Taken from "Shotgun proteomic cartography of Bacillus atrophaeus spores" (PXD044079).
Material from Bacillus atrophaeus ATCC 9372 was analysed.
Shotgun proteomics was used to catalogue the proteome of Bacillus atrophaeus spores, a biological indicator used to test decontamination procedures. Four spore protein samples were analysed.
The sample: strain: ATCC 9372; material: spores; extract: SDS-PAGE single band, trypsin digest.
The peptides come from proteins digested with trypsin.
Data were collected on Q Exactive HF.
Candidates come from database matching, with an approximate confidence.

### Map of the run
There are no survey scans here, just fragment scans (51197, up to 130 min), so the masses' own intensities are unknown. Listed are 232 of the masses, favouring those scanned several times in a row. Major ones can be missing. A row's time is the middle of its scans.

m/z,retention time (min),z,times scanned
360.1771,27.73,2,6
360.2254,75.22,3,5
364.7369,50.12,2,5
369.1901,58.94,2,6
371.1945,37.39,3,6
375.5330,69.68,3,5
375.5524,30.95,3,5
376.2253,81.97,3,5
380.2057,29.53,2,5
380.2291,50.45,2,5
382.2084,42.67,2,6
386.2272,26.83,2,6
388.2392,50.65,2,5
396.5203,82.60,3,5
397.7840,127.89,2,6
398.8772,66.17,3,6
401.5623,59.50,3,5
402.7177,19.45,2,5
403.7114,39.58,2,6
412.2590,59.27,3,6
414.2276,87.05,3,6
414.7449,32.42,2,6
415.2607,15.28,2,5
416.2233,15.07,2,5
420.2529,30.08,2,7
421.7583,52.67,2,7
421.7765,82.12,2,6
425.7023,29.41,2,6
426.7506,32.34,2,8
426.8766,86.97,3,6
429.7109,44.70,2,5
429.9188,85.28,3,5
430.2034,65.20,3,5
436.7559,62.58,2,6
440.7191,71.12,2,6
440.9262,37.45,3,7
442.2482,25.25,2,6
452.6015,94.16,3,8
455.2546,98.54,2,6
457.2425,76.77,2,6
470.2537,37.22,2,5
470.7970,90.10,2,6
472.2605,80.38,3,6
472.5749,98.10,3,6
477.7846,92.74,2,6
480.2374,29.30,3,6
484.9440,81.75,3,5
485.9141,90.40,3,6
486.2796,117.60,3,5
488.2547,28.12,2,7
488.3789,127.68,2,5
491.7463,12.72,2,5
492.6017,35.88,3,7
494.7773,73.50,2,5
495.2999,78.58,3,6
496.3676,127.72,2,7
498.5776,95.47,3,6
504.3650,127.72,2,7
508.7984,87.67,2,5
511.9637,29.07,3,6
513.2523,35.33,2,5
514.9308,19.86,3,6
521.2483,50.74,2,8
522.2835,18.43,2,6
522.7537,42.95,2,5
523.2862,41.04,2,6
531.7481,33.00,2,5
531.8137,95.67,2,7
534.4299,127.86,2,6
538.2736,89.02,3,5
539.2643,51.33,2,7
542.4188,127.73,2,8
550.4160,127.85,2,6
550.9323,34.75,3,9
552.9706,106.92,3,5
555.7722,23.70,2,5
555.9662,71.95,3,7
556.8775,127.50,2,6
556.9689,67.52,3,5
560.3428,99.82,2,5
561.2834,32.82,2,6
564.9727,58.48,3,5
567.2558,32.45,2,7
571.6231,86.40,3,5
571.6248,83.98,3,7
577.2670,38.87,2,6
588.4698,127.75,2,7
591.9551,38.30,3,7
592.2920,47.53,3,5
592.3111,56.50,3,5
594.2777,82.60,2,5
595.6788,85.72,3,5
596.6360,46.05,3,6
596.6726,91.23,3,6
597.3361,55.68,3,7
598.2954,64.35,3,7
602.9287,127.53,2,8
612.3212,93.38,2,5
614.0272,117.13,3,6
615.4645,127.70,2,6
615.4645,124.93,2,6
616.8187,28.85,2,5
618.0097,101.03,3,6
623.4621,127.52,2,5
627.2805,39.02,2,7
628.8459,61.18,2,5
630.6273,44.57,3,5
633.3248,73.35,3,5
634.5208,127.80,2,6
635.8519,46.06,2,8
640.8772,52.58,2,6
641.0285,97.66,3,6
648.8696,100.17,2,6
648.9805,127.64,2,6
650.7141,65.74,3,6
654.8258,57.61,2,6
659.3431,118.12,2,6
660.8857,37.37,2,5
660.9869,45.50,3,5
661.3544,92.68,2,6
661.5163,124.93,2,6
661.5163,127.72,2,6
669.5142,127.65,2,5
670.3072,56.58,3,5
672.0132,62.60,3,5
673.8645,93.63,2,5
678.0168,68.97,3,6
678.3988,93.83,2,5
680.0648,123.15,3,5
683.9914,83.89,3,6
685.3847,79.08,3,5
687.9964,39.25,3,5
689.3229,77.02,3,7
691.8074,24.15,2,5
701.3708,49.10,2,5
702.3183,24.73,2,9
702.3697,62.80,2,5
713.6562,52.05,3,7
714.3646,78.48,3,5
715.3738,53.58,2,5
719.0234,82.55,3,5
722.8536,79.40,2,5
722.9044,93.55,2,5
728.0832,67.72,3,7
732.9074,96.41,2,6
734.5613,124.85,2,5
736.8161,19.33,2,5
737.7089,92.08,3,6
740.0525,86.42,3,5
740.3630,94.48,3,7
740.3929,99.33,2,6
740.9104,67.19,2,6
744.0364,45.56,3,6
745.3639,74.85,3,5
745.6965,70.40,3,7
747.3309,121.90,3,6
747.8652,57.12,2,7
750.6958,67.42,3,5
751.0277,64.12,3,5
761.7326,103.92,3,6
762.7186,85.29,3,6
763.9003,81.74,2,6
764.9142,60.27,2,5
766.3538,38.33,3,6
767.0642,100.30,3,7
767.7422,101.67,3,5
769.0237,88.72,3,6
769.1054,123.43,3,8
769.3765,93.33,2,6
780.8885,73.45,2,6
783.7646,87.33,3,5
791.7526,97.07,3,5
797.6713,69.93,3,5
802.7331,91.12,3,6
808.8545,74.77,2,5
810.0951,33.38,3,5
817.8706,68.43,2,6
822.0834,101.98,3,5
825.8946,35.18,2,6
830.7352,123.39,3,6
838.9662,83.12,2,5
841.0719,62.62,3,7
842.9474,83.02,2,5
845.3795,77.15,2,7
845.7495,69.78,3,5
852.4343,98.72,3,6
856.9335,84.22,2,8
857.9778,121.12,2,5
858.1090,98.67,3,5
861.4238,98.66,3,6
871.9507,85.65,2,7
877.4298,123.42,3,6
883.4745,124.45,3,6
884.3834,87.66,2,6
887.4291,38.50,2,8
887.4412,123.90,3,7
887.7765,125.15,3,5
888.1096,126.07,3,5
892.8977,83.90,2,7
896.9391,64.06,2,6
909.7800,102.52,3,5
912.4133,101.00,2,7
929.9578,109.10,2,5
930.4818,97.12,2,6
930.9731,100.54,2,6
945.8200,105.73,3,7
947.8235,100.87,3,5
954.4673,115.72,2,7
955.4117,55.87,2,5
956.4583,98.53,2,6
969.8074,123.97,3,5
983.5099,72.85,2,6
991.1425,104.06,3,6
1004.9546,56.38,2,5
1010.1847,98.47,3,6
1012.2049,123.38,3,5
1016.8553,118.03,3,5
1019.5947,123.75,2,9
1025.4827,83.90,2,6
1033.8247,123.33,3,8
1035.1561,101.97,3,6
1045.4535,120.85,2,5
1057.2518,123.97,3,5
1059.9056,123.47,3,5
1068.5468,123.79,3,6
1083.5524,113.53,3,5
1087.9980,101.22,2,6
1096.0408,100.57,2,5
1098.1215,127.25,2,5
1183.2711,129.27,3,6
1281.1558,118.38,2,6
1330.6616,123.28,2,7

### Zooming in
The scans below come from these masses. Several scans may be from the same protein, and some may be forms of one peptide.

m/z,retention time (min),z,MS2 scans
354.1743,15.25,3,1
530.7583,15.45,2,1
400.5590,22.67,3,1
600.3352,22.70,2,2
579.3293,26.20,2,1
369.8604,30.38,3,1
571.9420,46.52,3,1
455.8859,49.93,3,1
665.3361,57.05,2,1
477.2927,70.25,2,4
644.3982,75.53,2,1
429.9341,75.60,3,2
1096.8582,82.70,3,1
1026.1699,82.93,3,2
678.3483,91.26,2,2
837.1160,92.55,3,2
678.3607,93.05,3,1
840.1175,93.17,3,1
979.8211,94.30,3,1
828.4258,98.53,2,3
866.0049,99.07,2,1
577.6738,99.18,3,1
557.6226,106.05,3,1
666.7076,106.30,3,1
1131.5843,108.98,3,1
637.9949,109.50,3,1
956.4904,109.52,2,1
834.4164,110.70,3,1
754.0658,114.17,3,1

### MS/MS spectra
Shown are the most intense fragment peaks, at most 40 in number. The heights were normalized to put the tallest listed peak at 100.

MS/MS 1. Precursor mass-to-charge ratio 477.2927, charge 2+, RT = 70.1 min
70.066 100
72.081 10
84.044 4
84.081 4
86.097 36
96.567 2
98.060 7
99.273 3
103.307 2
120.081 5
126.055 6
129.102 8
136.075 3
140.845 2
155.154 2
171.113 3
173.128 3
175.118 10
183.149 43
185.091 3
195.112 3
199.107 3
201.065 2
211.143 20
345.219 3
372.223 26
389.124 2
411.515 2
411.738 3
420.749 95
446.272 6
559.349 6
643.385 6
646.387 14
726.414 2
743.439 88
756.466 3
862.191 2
Ranking:
#1 LPPSLTGLR [secure]
Source protein: Epimerase (BATR1942_07235, A0ABN3ZCH7)
Labelled peaks: 70.066 [immonium P]; 86.097 [immonium L/I]; 171.113 [internal GL]; 175.118 [y(1)]; 183.149 [a(2)]; 185.091 [internal PS]; 195.112 [internal PP]; 211.143 [b(2)]; 372.223 [y(7)++]; 420.749 [y(8)++]; 446.272 [y(4)]; 559.349 [y(5)]; 646.387 [y(6)]; 726.414 [y(7)-NH3]; 743.439 [y(7)]

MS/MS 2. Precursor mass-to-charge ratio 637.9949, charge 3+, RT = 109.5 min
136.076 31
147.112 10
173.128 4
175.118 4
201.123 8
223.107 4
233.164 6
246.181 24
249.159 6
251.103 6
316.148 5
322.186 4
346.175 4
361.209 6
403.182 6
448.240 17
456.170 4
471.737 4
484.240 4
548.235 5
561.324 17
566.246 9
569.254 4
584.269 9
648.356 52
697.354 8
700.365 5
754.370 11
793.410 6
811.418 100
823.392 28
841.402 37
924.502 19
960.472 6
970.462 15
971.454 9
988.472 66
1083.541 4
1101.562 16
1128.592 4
Ranking:
#1 KPNDELGSFIYSLSDVK [secure]
Source protein: Catabolic enzyme (BATR1942_02990, A0ABM5LUX2)
Labelled peaks: 136.076 [immonium Y]; 147.112 [y(1)]; 173.128 [internal SL-CO]; 201.123 [internal SL]; 223.107 [internal YS-CO]; 246.181 [y(2)]; 251.103 [internal YS]; 316.148 [internal LSD]; 322.186 [b(3)-H2O]; 361.209 [y(3)]; 403.182 [internal SLSD]; 448.240 [y(4)]; 456.170 [internal PNDE]; 561.324 [y(5)]; 569.254 [internal PNDEL]; 584.269 [b(5)]; 648.356 [y(6)]; 697.354 [b(6)]; 754.370 [b(7)]; 793.410 [y(7)-H2O]; 811.418 [y(7)]; 823.392 [b(8)-H2O]; 841.402 [b(8)]; 924.502 [y(8)]; 960.472 [a(9)]; 970.462 [b(9)-H2O]; 971.454 [b(9)-NH3]; 988.472 [b(9)]; 1083.541 [b(10)-H2O]; 1101.562 [b(10)]

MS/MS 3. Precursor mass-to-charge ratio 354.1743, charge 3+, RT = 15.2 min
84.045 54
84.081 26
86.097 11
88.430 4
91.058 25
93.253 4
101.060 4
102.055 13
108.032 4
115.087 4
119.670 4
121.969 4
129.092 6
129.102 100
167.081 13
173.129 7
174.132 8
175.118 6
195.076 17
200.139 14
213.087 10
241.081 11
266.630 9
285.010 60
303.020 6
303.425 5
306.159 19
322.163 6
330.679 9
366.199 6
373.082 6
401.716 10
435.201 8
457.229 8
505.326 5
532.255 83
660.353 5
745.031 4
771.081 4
Ranking:
#1 EEAAKPEMR [secure]
Source protein: DUF378 domain-containing protein (BATR1942_13535, A0ABM5M0D4)
Labelled peaks: 84.045 [immonium E-H2O]; 84.081 [immonium K-NH3]; 102.055 [a(1)]; 175.118 [y(1)]; 241.081 [b(2)-H2O]; 266.630 [y(4)++]; 306.159 [y(2)]; 322.163 [y(5)-NH3++]; 330.679 [y(5)++]; 366.199 [y(6)++]; 401.716 [y(7)++]; 435.201 [y(3)]; 457.229 [y(8)-H2O++]; 532.255 [y(4)]; 660.353 [y(5)]

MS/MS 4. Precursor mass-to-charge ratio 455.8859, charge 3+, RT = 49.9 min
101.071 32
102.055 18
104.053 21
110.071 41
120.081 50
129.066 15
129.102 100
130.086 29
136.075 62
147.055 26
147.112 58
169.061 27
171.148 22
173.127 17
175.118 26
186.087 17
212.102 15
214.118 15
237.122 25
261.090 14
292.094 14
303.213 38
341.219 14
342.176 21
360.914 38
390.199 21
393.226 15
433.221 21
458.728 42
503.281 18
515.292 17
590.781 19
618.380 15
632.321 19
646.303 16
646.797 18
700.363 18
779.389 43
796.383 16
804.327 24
Ranking:
#1 GQTYHFEINEK [secure]
Source protein: Epimerase (BATR1942_07235, A0ABN3ZCH7)
Labelled peaks: 101.071 [immonium Q]; 102.055 [immonium E]; 110.071 [immonium H]; 120.081 [immonium F]; 129.102 [y(1)-H2O]; 130.086 [y(1)-NH3]; 136.075 [immonium Y]; 147.112 [y(1)]; 169.061 [b(2)-NH3]; 186.087 [b(2)]; 390.199 [y(3)]; 458.728 [y(7)++]; 503.281 [y(4)]; 590.781 [y(9)++]; 632.321 [y(5)]; 646.303 [y(10)-NH3++]; 779.389 [y(6)]

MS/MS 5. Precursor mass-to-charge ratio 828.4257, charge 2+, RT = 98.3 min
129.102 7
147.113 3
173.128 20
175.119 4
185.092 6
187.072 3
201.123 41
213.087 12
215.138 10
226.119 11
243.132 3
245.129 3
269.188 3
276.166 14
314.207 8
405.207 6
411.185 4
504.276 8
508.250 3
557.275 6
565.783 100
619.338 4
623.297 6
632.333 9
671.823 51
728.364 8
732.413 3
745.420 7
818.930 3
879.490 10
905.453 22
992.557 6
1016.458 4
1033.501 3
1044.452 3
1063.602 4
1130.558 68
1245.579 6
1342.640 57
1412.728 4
Ranking:
#1 SLIPDPQC[+57.0215]LQVETR [secure]
Source protein: Catabolic enzyme (BATR1942_02990, A0ABM5LUX2)
Labelled peaks: 173.128 [a(2)]; 175.119 [y(1)]; 185.092 [internal PD-CO]; 201.123 [b(2)]; 213.087 [internal PD]; 226.119 [internal PQ]; 276.166 [y(2)]; 314.207 [b(3)]; 405.207 [y(3)]; 504.276 [y(4)]; 508.250 [y(8)-H2O++]; 557.275 [y(9)-NH3++]; 565.783 [y(9)++]; 623.297 [y(10)++]; 632.333 [y(5)]; 671.823 [y(11)++]; 728.364 [y(12)++]; 745.420 [y(6)]; 905.453 [y(7)]; 1033.501 [y(8)]; 1130.558 [y(9)]; 1245.579 [y(10)]; 1342.640 [y(11)]

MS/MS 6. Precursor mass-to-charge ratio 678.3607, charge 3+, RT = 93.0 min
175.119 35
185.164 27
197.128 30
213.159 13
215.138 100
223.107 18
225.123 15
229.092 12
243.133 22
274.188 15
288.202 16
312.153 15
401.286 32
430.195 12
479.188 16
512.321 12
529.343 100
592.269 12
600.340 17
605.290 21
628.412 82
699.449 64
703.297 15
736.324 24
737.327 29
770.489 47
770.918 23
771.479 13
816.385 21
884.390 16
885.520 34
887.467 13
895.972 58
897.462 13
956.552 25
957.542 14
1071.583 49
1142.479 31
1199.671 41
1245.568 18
Ranking:
#1 ELSYNNIKDADAAVQIIR [secure]
Source protein: Bifunctional purine biosynthesis protein PurH (purH, A0ABM5LTC5)
Labelled peaks: 175.119 [y(1)]; 215.138 [a(2)]; 225.123 [b(2)-H2O]; 229.092 [internal NN]; 243.133 [b(2)]; 288.202 [y(2)]; 312.153 [b(3)-H2O]; 401.286 [y(3)]; 430.195 [internal KDAD]; 479.188 [internal SYNN]; 512.321 [y(4)-NH3]; 529.343 [y(4)]; 600.340 [y(11)++]; 628.412 [y(5)]; 699.449 [y(6)]; 703.297 [b(6)-H2O]; 770.489 [y(7)]; 770.918 [y(14)++]; 816.385 [b(7)-H2O]; 885.520 [y(8)]; 887.467 [y(16)-NH3++]; 895.972 [y(16)++]; 956.552 [y(9)]; 1071.583 [y(10)]; 1199.671 [y(11)]; 1245.568 [b(11)-H2O]

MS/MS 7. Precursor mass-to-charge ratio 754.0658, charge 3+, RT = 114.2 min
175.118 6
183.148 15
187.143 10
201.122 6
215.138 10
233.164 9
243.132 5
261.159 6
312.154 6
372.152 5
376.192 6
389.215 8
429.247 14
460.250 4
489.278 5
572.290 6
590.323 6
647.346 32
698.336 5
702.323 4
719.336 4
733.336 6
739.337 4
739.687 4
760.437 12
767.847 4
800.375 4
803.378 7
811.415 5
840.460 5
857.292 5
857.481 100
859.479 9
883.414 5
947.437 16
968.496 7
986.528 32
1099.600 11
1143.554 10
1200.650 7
Ranking:
#1 FLQAGDSIDITIEPIGTLSNR [secure]
Source protein: Catabolic enzyme (BATR1942_02990, A0ABM5LUX2)
Labelled peaks: 175.118 [y(1)]; 187.143 [internal IT-CO]; 201.122 [internal SI]; 215.138 [internal IT]; 233.164 [a(2)]; 243.132 [internal IE]; 261.159 [b(2)]; 372.152 [internal QAGD]; 376.192 [y(3)]; 389.215 [b(3)]; 429.247 [y(8)++]; 460.250 [b(4)]; 489.278 [y(4)]; 590.323 [y(5)]; 647.346 [y(6)]; 702.323 [b(7)-NH3]; 719.336 [b(7)]; 760.437 [y(7)]; 840.460 [y(8)-NH3]; 857.481 [y(8)]; 947.437 [b(9)]; 986.528 [y(9)]; 1099.600 [y(10)]; 1143.554 [b(11)-H2O]; 1200.650 [y(11)]

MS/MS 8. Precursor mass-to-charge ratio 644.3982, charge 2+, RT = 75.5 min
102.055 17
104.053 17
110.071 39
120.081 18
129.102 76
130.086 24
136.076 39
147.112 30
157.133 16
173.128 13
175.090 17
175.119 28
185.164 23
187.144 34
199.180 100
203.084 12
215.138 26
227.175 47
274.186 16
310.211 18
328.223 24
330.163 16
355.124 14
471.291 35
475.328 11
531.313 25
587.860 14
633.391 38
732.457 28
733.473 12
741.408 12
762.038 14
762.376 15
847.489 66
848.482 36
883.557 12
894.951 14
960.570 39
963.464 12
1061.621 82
Ranking:
#1 LLTLDVSASIKK [secure]
Source protein: Bifunctional purine biosynthesis protein PurH (purH, A0ABM5LTC5)
Labelled peaks: 129.102 [y(1)-H2O]; 130.086 [y(1)-NH3]; 147.112 [y(1)]; 187.144 [internal LT-CO]; 199.180 [a(2)]; 215.138 [internal LT]; 227.175 [b(2)]; 310.211 [b(3)-H2O]; 328.223 [b(3)]; 330.163 [internal TLD]; 475.328 [y(4)]; 531.313 [y(10)++]; 587.860 [y(11)++]; 633.391 [y(6)]; 732.457 [y(7)]; 847.489 [y(8)]; 960.570 [y(9)]; 1061.621 [y(10)]

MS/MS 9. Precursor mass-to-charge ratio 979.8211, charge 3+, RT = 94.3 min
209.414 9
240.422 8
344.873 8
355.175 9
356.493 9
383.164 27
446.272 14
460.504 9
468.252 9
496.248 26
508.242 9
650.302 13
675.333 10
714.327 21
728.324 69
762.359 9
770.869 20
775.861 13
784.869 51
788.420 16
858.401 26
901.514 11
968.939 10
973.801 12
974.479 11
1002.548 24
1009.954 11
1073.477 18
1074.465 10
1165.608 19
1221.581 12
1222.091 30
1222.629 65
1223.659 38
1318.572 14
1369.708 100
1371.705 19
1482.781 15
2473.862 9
Ranking:
#1 SGTHISKEEAYDHIFGYTIINDVTAR [probable]
Source protein: Catabolic enzyme (BATR1942_02990, A0ABM5LUX2)
Labelled peaks: 383.164 [b(4)]; 446.272 [y(4)]; 468.252 [a(5)]; 496.248 [b(5)]; 675.333 [y(6)]; 728.324 [b(13)++]; 775.861 [b(14)-H2O++]; 784.869 [b(14)++]; 788.420 [y(7)]; 858.401 [b(15)++]; 901.514 [y(8)]; 973.801 [precursor-H2O+++]; 1002.548 [y(9)]; 1009.954 [b(18)-H2O++]; 1165.608 [y(10)]; 1221.581 [y(21)++]; 1222.091 [y(21)++ isotope]; 1222.629 [y(11)]; 1318.572 [b(12)]; 1369.708 [y(12)]; 1482.781 [y(13)]

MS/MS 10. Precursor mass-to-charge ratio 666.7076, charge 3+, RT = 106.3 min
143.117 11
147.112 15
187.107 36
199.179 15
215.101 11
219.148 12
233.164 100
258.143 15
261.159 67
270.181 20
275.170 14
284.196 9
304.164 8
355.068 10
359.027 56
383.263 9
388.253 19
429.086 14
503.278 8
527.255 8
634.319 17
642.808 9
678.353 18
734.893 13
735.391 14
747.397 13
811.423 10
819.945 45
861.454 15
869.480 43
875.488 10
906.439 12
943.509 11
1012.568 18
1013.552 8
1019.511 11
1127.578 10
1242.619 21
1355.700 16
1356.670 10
Ranking:
#1 IFVGLIIDDHKIMDLQK [secure]
Source protein: Catabolic enzyme (BATR1942_02990, A0ABM5LUX2)
Labelled peaks: 147.112 [y(1)]; 233.164 [a(2)]; 258.143 [y(2)-NH3]; 261.159 [b(2)]; 270.181 [internal VGL]; 275.170 [y(2)]; 284.196 [internal GLI]; 304.164 [internal FVG]; 383.263 [internal VGLI]; 388.253 [y(3)]; 503.278 [y(4)]; 634.319 [y(5)]; 678.353 [y(11)++]; 734.893 [y(12)++]; 735.391 [y(12)++ isotope]; 747.397 [y(6)]; 811.423 [y(14)-NH3++]; 819.945 [y(14)++]; 869.480 [y(15)++]; 875.488 [y(7)]; 1012.568 [y(8)]; 1127.578 [y(9)]; 1242.619 [y(10)]; 1355.700 [y(11)]

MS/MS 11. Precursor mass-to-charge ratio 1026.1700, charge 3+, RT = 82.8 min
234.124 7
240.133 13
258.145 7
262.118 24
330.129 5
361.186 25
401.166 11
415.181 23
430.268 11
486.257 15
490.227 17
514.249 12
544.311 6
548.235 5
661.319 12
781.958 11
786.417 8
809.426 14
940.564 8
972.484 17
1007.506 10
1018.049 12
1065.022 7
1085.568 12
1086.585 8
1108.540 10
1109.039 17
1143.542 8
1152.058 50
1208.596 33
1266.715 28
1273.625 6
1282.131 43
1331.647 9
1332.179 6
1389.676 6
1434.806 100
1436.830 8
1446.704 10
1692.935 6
Ranking:
#1 ALDDVFLSSDSSGRENQAVIYHQNPSVK [probable]
Source protein: Epimerase (BATR1942_07235, A0ABN3ZCH7)
Labelled peaks: 330.129 [internal DDV]; 415.181 [b(4)]; 430.268 [y(4)]; 486.257 [a(5)]; 514.249 [b(5)]; 544.311 [y(5)]; 661.319 [b(6)]; 809.426 [y(7)]; 972.484 [y(8)]; 1007.506 [y(18)++]; 1065.022 [y(19)++]; 1085.568 [y(9)]; 1108.540 [y(20)++]; 1109.039 [y(20)++ isotope]; 1143.542 [y(21)-NH3++]; 1152.058 [y(21)++]; 1208.596 [y(22)++]; 1273.625 [y(23)-NH3++]; 1282.131 [y(23)++]; 1331.647 [y(24)++]; 1446.704 [y(26)++]

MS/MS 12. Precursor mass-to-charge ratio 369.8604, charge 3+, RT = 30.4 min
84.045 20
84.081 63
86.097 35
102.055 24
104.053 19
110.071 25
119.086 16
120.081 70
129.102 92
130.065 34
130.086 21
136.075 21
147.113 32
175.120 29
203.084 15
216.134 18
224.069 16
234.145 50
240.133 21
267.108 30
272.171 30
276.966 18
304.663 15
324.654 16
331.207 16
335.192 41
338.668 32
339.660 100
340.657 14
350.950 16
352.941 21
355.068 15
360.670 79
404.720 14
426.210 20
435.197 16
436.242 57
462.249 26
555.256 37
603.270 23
Ranking:
#1 EKWEVTTSK [secure]
Source protein: Epimerase (BATR1942_07235, A0ABN3ZCH7)
Labelled peaks: 84.045 [immonium E-H2O]; 84.081 [immonium K-NH3]; 102.055 [a(1)]; 129.102 [y(1)-H2O]; 130.086 [y(1)-NH3]; 147.113 [y(1)]; 216.134 [y(2)-H2O]; 234.145 [y(2)]; 240.133 [b(2)-H2O]; 335.192 [y(3)]; 426.210 [b(3)-H2O]; 436.242 [y(4)]; 555.256 [b(4)-H2O]

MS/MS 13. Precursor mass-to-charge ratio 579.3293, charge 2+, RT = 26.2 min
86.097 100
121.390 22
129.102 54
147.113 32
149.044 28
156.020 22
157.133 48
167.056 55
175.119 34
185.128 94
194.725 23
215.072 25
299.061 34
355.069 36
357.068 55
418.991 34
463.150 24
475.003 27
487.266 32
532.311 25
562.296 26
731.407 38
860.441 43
Ranking:
#1 IAIEQAGEKAK [secure]
Source protein: Bifunctional purine biosynthesis protein PurH (purH, A0ABM5LTC5)
Labelled peaks: 86.097 [immonium L/I]; 129.102 [y(1)-H2O]; 147.113 [y(1)]; 157.133 [a(2)]; 185.128 [b(2)]; 487.266 [y(9)++]; 532.311 [y(5)]; 731.407 [y(7)]; 860.441 [y(8)]

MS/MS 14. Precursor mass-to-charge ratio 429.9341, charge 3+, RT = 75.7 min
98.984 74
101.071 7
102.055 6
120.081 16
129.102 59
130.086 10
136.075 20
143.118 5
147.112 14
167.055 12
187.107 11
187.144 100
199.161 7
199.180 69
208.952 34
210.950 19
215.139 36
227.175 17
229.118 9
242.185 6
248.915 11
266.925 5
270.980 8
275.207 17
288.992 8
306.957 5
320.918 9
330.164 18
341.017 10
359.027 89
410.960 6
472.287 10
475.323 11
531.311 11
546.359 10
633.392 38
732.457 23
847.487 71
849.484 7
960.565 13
The same neutral mass as scan 8, in a different charge state and at about the same time. Recurring here: that scan's b(2), y(1), y(4), y(6), y(7), y(8), y(9) and y(10)++.
Ranking:
#1 LLTLDVSASIKK [secure]
Source protein: Bifunctional purine biosynthesis protein PurH (purH, A0ABM5LTC5)
Labelled peaks: 129.102 [y(1)-H2O]; 130.086 [y(1)-NH3]; 147.112 [y(1)]; 199.180 [a(2)]; 227.175 [b(2)]; 275.207 [y(2)]; 330.164 [internal TLD]; 475.323 [y(4)]; 531.311 [y(10)++]; 546.359 [y(5)]; 633.392 [y(6)]; 732.457 [y(7)]; 847.487 [y(8)]; 960.565 [y(9)]

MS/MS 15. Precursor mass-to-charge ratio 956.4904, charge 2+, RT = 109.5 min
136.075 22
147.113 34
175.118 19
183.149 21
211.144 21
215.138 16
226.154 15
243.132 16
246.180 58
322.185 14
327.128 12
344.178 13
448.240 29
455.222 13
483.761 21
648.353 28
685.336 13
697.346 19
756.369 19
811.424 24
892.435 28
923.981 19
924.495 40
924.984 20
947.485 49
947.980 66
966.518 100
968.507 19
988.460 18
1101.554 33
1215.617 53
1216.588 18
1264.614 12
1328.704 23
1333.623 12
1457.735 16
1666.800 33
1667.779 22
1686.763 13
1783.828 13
The same neutral mass as scan 2, in a different charge state and at about the same time. Shared peaks include scan 2's b(9), b(10), y(1), y(2), y(4), y(6), y(7) and y(8).
Ranking:
#1 KPNDELGSFIYSLSDVK [secure]
Source protein: Catabolic enzyme (BATR1942_02990, A0ABM5LUX2)
Labelled peaks: 136.075 [immonium Y]; 147.113 [y(1)]; 215.138 [internal EL-CO]; 226.154 [b(2)]; 243.132 [internal EL]; 246.180 [y(2)]; 322.185 [b(3)-H2O]; 327.128 [internal PND]; 344.178 [y(3)-NH3]; 448.240 [y(4)]; 455.222 [b(4)]; 648.353 [y(6)]; 697.346 [b(6)]; 811.424 [y(7)]; 892.435 [y(16)++]; 924.495 [y(8)]; 947.485 [precursor-H2O++]; 947.980 [precursor-NH3++]; 988.460 [b(9)]; 1101.554 [b(10)]; 1215.617 [y(11)]; 1264.614 [b(11)]; 1328.704 [y(12)]; 1333.623 [b(12)-H2O]; 1457.735 [y(13)]; 1666.800 [b(15)]

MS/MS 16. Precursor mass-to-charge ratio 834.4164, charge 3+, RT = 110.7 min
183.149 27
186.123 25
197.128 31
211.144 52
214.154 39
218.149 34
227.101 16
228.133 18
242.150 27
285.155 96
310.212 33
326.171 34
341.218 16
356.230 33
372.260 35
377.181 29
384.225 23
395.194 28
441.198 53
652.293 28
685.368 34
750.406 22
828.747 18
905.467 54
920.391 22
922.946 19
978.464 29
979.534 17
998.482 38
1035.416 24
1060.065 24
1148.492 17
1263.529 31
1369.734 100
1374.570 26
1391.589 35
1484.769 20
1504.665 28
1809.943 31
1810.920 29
Ranking:
#1 QLTSVQGGLLIQDLDMHGFDDAK [probable]
Source protein: Bifunctional purine biosynthesis protein PurH (purH, A0ABM5LTC5)
Labelled peaks: 214.154 [a(2)]; 218.149 [y(2)]; 228.133 [internal GGL]; 242.150 [b(2)]; 285.155 [internal VQG]; 326.171 [b(3)-NH3]; 341.218 [internal GGLL]; 652.293 [y(6)]; 828.747 [precursor-NH3+++]; 920.391 [y(8)]; 922.946 [y(17)++]; 978.464 [y(18)-NH3++]; 1035.416 [y(9)]; 1148.492 [y(10)]; 1263.529 [y(11)]; 1374.570 [y(12)-NH3]; 1391.589 [y(12)]; 1504.665 [y(13)]

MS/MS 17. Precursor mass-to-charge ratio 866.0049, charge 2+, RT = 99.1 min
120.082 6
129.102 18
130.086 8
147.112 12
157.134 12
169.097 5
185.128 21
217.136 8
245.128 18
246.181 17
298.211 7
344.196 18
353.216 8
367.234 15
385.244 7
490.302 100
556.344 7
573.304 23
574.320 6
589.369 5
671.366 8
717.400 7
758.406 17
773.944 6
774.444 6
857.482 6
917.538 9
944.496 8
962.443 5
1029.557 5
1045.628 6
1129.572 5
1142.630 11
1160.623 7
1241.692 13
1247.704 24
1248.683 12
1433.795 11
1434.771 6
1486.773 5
Ranking:
#1 ALISVSDKTNLVPFVK [secure]
Source protein: Bifunctional purine biosynthesis protein PurH (purH, A0ABM5LTC5)
Labelled peaks: 120.082 [immonium F]; 129.102 [y(1)-H2O]; 130.086 [y(1)-NH3]; 147.112 [y(1)]; 157.134 [a(2)]; 185.128 [b(2)]; 245.128 [internal PF]; 246.181 [y(2)]; 298.211 [b(3)]; 344.196 [internal VPF]; 367.234 [b(4)-H2O]; 385.244 [b(4)]; 490.302 [y(4)]; 589.369 [y(5)]; 717.400 [y(13)++]; 773.944 [y(14)++]; 774.444 [y(14)++ isotope]; 857.482 [precursor-NH3++]; 917.538 [y(8)]; 1029.557 [b(10)]; 1045.628 [y(9)]; 1142.630 [b(11)]; 1241.692 [b(12)]; 1247.704 [y(11)]; 1433.795 [y(13)]

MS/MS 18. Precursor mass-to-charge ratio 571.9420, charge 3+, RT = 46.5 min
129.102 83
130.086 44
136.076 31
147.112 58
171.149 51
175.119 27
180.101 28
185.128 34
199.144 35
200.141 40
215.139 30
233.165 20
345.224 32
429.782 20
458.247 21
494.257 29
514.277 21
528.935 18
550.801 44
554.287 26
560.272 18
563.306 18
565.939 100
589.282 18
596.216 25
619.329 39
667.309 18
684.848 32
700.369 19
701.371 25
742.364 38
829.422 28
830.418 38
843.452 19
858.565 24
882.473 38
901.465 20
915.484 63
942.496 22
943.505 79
Ranking:
#1 ETDMHLLREPESEK [secure]
Source protein: Epimerase (BATR1942_07235, A0ABN3ZCH7)
Labelled peaks: 129.102 [y(1)-H2O]; 130.086 [y(1)-NH3]; 147.112 [y(1)]; 494.257 [y(8)++]; 550.801 [y(9)++]; 565.939 [precursor-H2O+++]; 589.282 [y(5)]; 596.216 [b(5)-H2O]; 619.329 [y(10)++]; 667.309 [b(11)-H2O++]; 684.848 [y(11)++]; 742.364 [y(12)++]

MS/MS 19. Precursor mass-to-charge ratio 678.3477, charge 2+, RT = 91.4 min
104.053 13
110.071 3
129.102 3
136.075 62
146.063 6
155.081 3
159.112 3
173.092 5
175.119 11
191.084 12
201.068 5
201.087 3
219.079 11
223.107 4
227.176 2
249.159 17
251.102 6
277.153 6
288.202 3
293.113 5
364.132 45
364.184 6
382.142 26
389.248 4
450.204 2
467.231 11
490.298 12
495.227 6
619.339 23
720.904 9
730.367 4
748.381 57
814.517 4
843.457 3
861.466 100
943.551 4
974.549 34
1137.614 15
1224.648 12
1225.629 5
Ranking:
#1 MSYILEETTLR [secure]
Source protein: Epimerase (BATR1942_07235, A0ABN3ZCH7)
Labelled peaks: 104.053 [immonium M]; 136.075 [immonium Y]; 175.119 [y(1)]; 191.084 [a(2)]; 201.068 [b(2)-H2O]; 219.079 [b(2)]; 223.107 [internal SY-CO]; 227.176 [internal IL]; 249.159 [internal YI-CO]; 251.102 [internal SY]; 277.153 [internal YI]; 288.202 [y(2)]; 364.132 [b(3)-H2O]; 364.184 [internal SYI]; 382.142 [b(3)]; 389.248 [y(3)]; 467.231 [a(4)]; 490.298 [y(4)]; 495.227 [b(4)]; 619.339 [y(5)]; 730.367 [y(6)-H2O]; 748.381 [y(6)]; 843.457 [y(7)-H2O]; 861.466 [y(7)]; 974.549 [y(8)]; 1137.614 [y(9)]; 1224.648 [y(10)]

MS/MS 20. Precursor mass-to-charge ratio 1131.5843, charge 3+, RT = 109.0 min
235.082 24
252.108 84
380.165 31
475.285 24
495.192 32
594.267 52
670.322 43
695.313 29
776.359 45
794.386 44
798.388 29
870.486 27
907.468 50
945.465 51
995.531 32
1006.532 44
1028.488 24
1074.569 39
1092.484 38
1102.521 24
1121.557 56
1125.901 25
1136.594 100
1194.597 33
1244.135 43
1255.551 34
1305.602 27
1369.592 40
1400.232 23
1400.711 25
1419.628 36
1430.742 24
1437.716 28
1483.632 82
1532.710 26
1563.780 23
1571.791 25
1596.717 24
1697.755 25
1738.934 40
Ranking:
#1 NHQDVTVIVDPADYSPVLNQIKEEGGVSLQK [probable]
Source protein: Bifunctional purine biosynthesis protein PurH (purH, A0ABM5LTC5)
Labelled peaks: 235.082 [b(2)-NH3]; 252.108 [b(2)]; 380.165 [b(3)]; 475.285 [y(4)]; 495.192 [b(4)]; 594.267 [b(5)]; 695.313 [b(6)]; 776.359 [b(7)-H2O]; 794.386 [b(7)]; 907.468 [b(8)]; 1006.532 [b(9)]; 1074.569 [y(10)]; 1121.557 [b(10)]; 1125.901 [precursor-NH3+++]; 1136.594 [y(21)++]; 1400.232 [y(26)++]

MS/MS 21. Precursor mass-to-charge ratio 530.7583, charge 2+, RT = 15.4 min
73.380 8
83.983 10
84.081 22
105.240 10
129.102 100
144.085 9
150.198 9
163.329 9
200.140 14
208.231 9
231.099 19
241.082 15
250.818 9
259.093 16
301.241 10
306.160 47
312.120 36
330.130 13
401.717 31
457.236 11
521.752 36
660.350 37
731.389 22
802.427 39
The same neutral mass as scan 3, at another charge and at about the same time. Recurring here: that scan's y(2), y(5) and y(7)++.
Ranking:
#1 EEAAKPEMR [secure]
Source protein: DUF378 domain-containing protein (BATR1942_13535, A0ABM5M0D4)
Labelled peaks: 84.081 [immonium K-NH3]; 200.140 [internal AK]; 231.099 [a(2)]; 241.082 [b(2)-H2O]; 259.093 [b(2)]; 306.160 [y(2)]; 312.120 [b(3)-H2O]; 330.130 [b(3)]; 401.717 [y(7)++]; 457.236 [y(8)-H2O++]; 521.752 [precursor-H2O++]; 660.350 [y(5)]; 731.389 [y(6)]; 802.427 [y(7)]

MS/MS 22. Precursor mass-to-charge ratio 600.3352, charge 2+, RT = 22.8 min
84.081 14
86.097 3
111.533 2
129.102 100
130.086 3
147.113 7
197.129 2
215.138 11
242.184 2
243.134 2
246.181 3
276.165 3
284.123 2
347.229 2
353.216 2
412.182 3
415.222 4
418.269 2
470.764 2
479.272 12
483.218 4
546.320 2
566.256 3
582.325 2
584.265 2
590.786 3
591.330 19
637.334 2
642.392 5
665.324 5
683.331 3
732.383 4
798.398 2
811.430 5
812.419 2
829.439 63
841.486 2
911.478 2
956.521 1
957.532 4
Ranking:
#1 ELKPGEQATVK [secure]
Source protein: Epimerase (BATR1942_07235, A0ABN3ZCH7)
Labelled peaks: 84.081 [immonium K-NH3]; 86.097 [immonium L/I]; 129.102 [y(1)-H2O]; 130.086 [y(1)-NH3]; 147.113 [y(1)]; 215.138 [a(2)]; 242.184 [internal LK]; 243.134 [b(2)]; 246.181 [y(2)]; 284.123 [internal PGE]; 347.229 [y(3)]; 353.216 [b(3)-H2O]; 412.182 [internal PGEQ]; 415.222 [y(8)++]; 418.269 [y(4)]; 470.764 [y(9)-NH3++]; 479.272 [y(9)++]; 483.218 [internal PGEQA]; 546.320 [y(5)]; 584.265 [internal PGEQAT]; 591.330 [precursor-H2O++]; 732.383 [y(7)]; 811.430 [y(8)-H2O]; 812.419 [y(8)-NH3]; 829.439 [y(8)]; 957.532 [y(9)]

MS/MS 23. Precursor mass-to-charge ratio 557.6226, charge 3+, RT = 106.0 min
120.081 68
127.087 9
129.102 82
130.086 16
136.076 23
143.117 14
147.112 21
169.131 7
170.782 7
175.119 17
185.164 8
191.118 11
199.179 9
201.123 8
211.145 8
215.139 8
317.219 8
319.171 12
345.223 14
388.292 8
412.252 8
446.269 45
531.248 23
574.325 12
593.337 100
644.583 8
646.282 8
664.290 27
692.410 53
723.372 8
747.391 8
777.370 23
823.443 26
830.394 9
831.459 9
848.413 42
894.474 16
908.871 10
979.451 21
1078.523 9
Ranking:
#1 KADEYGIAMVFTGIR [secure]
Source protein: Bifunctional purine biosynthesis protein PurH (purH, A0ABM5LTC5)
Labelled peaks: 120.081 [immonium F]; 136.076 [immonium Y]; 175.119 [y(1)]; 345.223 [y(3)]; 446.269 [y(4)]; 531.248 [b(10)-NH3++]; 593.337 [y(5)]; 646.282 [b(6)-H2O]; 664.290 [b(6)]; 692.410 [y(6)]; 777.370 [b(7)]; 823.443 [y(7)]; 830.394 [b(8)-H2O]; 848.413 [b(8)]; 894.474 [y(8)]; 979.451 [b(9)]; 1078.523 [b(10)]

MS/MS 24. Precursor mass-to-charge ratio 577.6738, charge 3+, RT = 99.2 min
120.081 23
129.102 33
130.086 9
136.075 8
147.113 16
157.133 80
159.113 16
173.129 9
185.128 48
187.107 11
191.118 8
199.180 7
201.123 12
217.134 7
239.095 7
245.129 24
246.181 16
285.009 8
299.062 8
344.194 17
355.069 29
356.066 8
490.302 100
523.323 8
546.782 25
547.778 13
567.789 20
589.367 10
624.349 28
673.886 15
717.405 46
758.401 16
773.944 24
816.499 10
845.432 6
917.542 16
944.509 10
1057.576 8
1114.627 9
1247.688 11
The same neutral mass as scan 17, at another charge and at about the same time. Shared peaks include scan 17's y(1), y(2), y(4), y(5), y(8), y(11), y(13)++ and y(14)++.
Ranking:
#1 ALISVSDKTNLVPFVK [secure]
Source protein: Bifunctional purine biosynthesis protein PurH (purH, A0ABM5LTC5)
Labelled peaks: 120.081 [immonium F]; 129.102 [y(1)-H2O]; 130.086 [y(1)-NH3]; 147.113 [y(1)]; 157.133 [a(2)]; 159.113 [internal SV-CO]; 173.129 [internal IS-CO]; 185.128 [b(2)]; 187.107 [internal SV]; 201.123 [internal IS]; 217.134 [internal PF-CO]; 245.129 [internal PF]; 246.181 [y(2)]; 344.194 [internal KTN]; 490.302 [y(4)]; 523.323 [y(9)++]; 589.367 [y(5)]; 624.349 [y(11)++]; 673.886 [y(12)++]; 717.405 [y(13)++]; 773.944 [y(14)++]; 816.499 [y(7)]; 917.542 [y(8)]; 1247.688 [y(11)]

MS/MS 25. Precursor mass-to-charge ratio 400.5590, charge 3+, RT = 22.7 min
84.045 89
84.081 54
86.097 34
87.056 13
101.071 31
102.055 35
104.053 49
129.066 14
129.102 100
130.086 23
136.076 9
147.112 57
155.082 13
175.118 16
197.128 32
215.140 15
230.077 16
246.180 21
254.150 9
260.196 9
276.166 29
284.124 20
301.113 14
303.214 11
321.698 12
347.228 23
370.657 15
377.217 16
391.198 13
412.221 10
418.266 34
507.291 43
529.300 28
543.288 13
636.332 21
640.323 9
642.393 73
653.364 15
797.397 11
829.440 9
Same neutral mass as scan 22, at another charge and at about the same time. Shared peaks include scan 22's y(1), y(2), y(3), y(4) and y(8).
Ranking:
#1 ELKPGEQATVK [secure]
Source protein: Epimerase (BATR1942_07235, A0ABN3ZCH7)
Labelled peaks: 84.045 [immonium E-H2O]; 84.081 [immonium K-NH3]; 86.097 [immonium L/I]; 101.071 [immonium Q]; 102.055 [a(1)]; 129.102 [y(1)-H2O]; 130.086 [y(1)-NH3]; 147.112 [y(1)]; 215.140 [a(2)]; 246.180 [y(2)]; 254.150 [b(5)-H2O++]; 284.124 [internal PGE]; 347.228 [y(3)]; 412.221 [internal KPGE]; 418.266 [y(4)]; 507.291 [b(5)-H2O]; 529.300 [y(5)-NH3]; 636.332 [b(6)-H2O]; 829.440 [y(8)]

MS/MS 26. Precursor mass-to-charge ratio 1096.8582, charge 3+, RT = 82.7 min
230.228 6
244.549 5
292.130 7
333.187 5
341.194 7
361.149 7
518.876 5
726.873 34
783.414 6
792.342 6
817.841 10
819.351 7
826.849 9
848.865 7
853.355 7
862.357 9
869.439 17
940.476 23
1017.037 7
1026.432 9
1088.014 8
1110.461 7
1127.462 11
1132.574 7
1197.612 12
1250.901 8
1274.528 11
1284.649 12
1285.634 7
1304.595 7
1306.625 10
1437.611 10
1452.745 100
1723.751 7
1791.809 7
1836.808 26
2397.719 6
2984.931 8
Ranking:
#1 YGENPHQEATFYQSALPASGSIASAEQLHGK [probable]
Source protein: Bifunctional purine biosynthesis protein PurH (purH, A0ABM5LTC5)
Labelled peaks: 292.130 [internal YQ]; 341.194 [y(3)]; 726.873 [y(15)++]; 783.414 [y(16)++]; 817.841 [b(14)-H2O++]; 826.849 [b(14)++]; 853.355 [b(15)-H2O++]; 862.357 [b(15)++]; 869.439 [y(8)]; 940.476 [y(9)]; 1026.432 [b(9)]; 1110.461 [b(10)-NH3]; 1127.462 [b(10)]; 1197.612 [y(12)]; 1274.528 [b(11)]; 1284.649 [y(13)]; 1437.611 [b(12)]; 1452.745 [y(15)]; 1723.751 [b(15)]; 1836.808 [b(16)]

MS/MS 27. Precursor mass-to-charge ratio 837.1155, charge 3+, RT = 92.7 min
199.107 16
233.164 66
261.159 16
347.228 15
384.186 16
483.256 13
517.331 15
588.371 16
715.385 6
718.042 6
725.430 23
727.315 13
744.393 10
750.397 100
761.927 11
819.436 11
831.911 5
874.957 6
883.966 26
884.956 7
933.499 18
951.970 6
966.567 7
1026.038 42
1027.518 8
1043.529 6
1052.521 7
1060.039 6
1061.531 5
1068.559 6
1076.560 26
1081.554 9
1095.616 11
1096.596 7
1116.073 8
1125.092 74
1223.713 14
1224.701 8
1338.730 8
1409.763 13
Ranking:
#1 FLPTGQVEDIADKEQLHAGISLK [secure]
Source protein: Epimerase (BATR1942_07235, A0ABN3ZCH7)
Labelled peaks: 199.107 [internal PT]; 233.164 [a(2)]; 261.159 [b(2)]; 347.228 [y(3)]; 384.186 [internal PTGQ]; 483.256 [internal PTGQV]; 517.331 [y(5)]; 588.371 [y(6)]; 718.042 [y(20)+++]; 725.430 [y(7)]; 750.397 [y(21)+++]; 761.927 [y(14)++]; 819.436 [y(15)++]; 874.957 [y(16)-H2O++]; 883.966 [y(16)++]; 933.499 [y(17)++]; 966.567 [y(9)]; 1026.038 [y(19)++]; 1076.560 [y(20)++]; 1095.616 [y(10)]; 1116.073 [y(21)-H2O++]; 1125.092 [y(21)++]; 1223.713 [y(11)]; 1338.730 [y(12)]; 1409.763 [y(13)]

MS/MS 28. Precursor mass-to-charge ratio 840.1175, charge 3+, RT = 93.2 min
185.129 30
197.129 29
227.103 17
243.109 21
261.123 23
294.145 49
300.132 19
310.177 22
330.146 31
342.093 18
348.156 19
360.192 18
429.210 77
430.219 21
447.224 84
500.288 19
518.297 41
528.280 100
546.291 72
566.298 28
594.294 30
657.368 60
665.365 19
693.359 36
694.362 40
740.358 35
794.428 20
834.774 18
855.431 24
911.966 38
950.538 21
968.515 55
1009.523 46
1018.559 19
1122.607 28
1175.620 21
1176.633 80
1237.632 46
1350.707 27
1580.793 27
Ranking:
#1 IAGNQVILETEIDISQHPHIYK [secure]
Source protein: Epimerase (BATR1942_07235, A0ABN3ZCH7)
Labelled peaks: 185.129 [b(2)]; 243.109 [internal AGN]; 300.132 [internal GNQ]; 310.177 [y(2)]; 566.298 [b(6)-NH3]; 657.368 [y(5)]; 794.428 [y(6)]; 855.431 [y(14)++]; 911.966 [y(15)++]; 968.515 [y(16)++]; 1009.523 [y(8)]; 1122.607 [y(9)]; 1237.632 [y(10)]; 1350.707 [y(11)]; 1580.793 [y(13)]

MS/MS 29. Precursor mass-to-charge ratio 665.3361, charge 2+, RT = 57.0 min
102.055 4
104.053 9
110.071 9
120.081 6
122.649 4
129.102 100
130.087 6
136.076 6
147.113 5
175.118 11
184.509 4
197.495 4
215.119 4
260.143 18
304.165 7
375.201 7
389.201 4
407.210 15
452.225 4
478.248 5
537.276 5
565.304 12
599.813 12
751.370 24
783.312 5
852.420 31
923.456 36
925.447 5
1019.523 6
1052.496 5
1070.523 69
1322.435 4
Ranking:
#1 MKFATGELYNR [secure]
Source protein: Catabolic enzyme (BATR1942_02990, A0ABM5LUX2)
Labelled peaks: 102.055 [immonium E]; 104.053 [immonium M]; 120.081 [immonium F]; 136.076 [immonium Y]; 175.118 [y(1)]; 260.143 [b(2)]; 389.201 [b(3)-H2O]; 407.210 [b(3)]; 452.225 [y(3)]; 478.248 [b(4)]; 565.304 [y(4)]; 599.813 [y(10)++]; 751.370 [y(6)]; 852.420 [y(7)]; 923.456 [y(8)]; 1070.523 [y(9)]

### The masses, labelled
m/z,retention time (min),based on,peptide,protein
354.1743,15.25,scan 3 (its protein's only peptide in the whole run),EEAAKPEMR,DUF378 domain-containing protein (A0ABM5M0D4) (rests on one peptide)
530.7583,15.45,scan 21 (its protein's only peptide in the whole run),EEAAKPEMR,DUF378 domain-containing protein (A0ABM5M0D4) (rests on one peptide)
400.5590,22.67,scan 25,ELKPGEQATVK,Epimerase (A0ABN3ZCH7)
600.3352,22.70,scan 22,ELKPGEQATVK,Epimerase (A0ABN3ZCH7)
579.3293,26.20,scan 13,IAIEQAGEKAK,purH
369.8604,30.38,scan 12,EKWEVTTSK,Epimerase (A0ABN3ZCH7)
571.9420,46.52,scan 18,ETDMHLLREPESEK,Epimerase (A0ABN3ZCH7)
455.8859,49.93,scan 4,GQTYHFEINEK,Epimerase (A0ABN3ZCH7)
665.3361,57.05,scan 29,MKFATGELYNR,Catabolic enzyme (A0ABM5LUX2)
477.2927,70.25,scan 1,LPPSLTGLR,Epimerase (A0ABN3ZCH7)
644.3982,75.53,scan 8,LLTLDVSASIKK,purH
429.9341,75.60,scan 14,LLTLDVSASIKK,purH
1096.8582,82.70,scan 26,YGENPHQEATFYQSALPASGSIASAEQLHGK,purH
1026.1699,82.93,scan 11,ALDDVFLSSDSSGRENQAVIYHQNPSVK,Epimerase (A0ABN3ZCH7)
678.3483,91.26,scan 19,MSYILEETTLR,Epimerase (A0ABN3ZCH7)
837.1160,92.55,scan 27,FLPTGQVEDIADKEQLHAGISLK,Epimerase (A0ABN3ZCH7)
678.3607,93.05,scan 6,ELSYNNIKDADAAVQIIR,purH
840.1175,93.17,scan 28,IAGNQVILETEIDISQHPHIYK,Epimerase (A0ABN3ZCH7)
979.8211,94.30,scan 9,SGTHISKEEAYDHIFGYTIINDVTAR,Catabolic enzyme (A0ABM5LUX2)
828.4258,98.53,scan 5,SLIPDPQC[+57.0215]LQVETR,Catabolic enzyme (A0ABM5LUX2)
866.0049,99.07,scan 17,ALISVSDKTNLVPFVK,purH
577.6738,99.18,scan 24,ALISVSDKTNLVPFVK,purH
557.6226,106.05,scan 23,KADEYGIAMVFTGIR,purH
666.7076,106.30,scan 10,IFVGLIIDDHKIMDLQK,Catabolic enzyme (A0ABM5LUX2)
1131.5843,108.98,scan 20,NHQDVTVIVDPADYSPVLNQIKEEGGVSLQK,purH
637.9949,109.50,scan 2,KPNDELGSFIYSLSDVK,Catabolic enzyme (A0ABM5LUX2)
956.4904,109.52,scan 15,KPNDELGSFIYSLSDVK,Catabolic enzyme (A0ABM5LUX2)
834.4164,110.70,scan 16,QLTSVQGGLLIQDLDMHGFDDAK,purH
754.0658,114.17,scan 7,FLQAGDSIDITIEPIGTLSNR,Catabolic enzyme (A0ABM5LUX2)

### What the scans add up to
- Scans 1, 4, 11, 12, 18, 19, 22, 25, 27 and 28: 9 peptides of Epimerase (BATR1942_07235, A0ABN3ZCH7). These scans cover residues 44-57, 86-96, 109-139, 149-159, 205-227, 230-257 and 297-316 of its 323 residues.
- Scans 2, 5, 7, 9, 10, 15 and 29: 6 peptides of Catabolic enzyme (BATR1942_02990, A0ABM5LUX2). These scans cover residues 1-28, 66-82, 158-183, 212-225 and 279-299 of its 301 residues.
- Scans 6, 8, 13, 14, 16, 17, 20, 23, 24 and 26: 8 peptides of Bifunctional purine biosynthesis protein PurH (purH, A0ABM5LTC5). These scans cover residues 6-21, 138-168, 215-263, 350-361, 364-386, 442-452 and 494-508 of its 512 residues.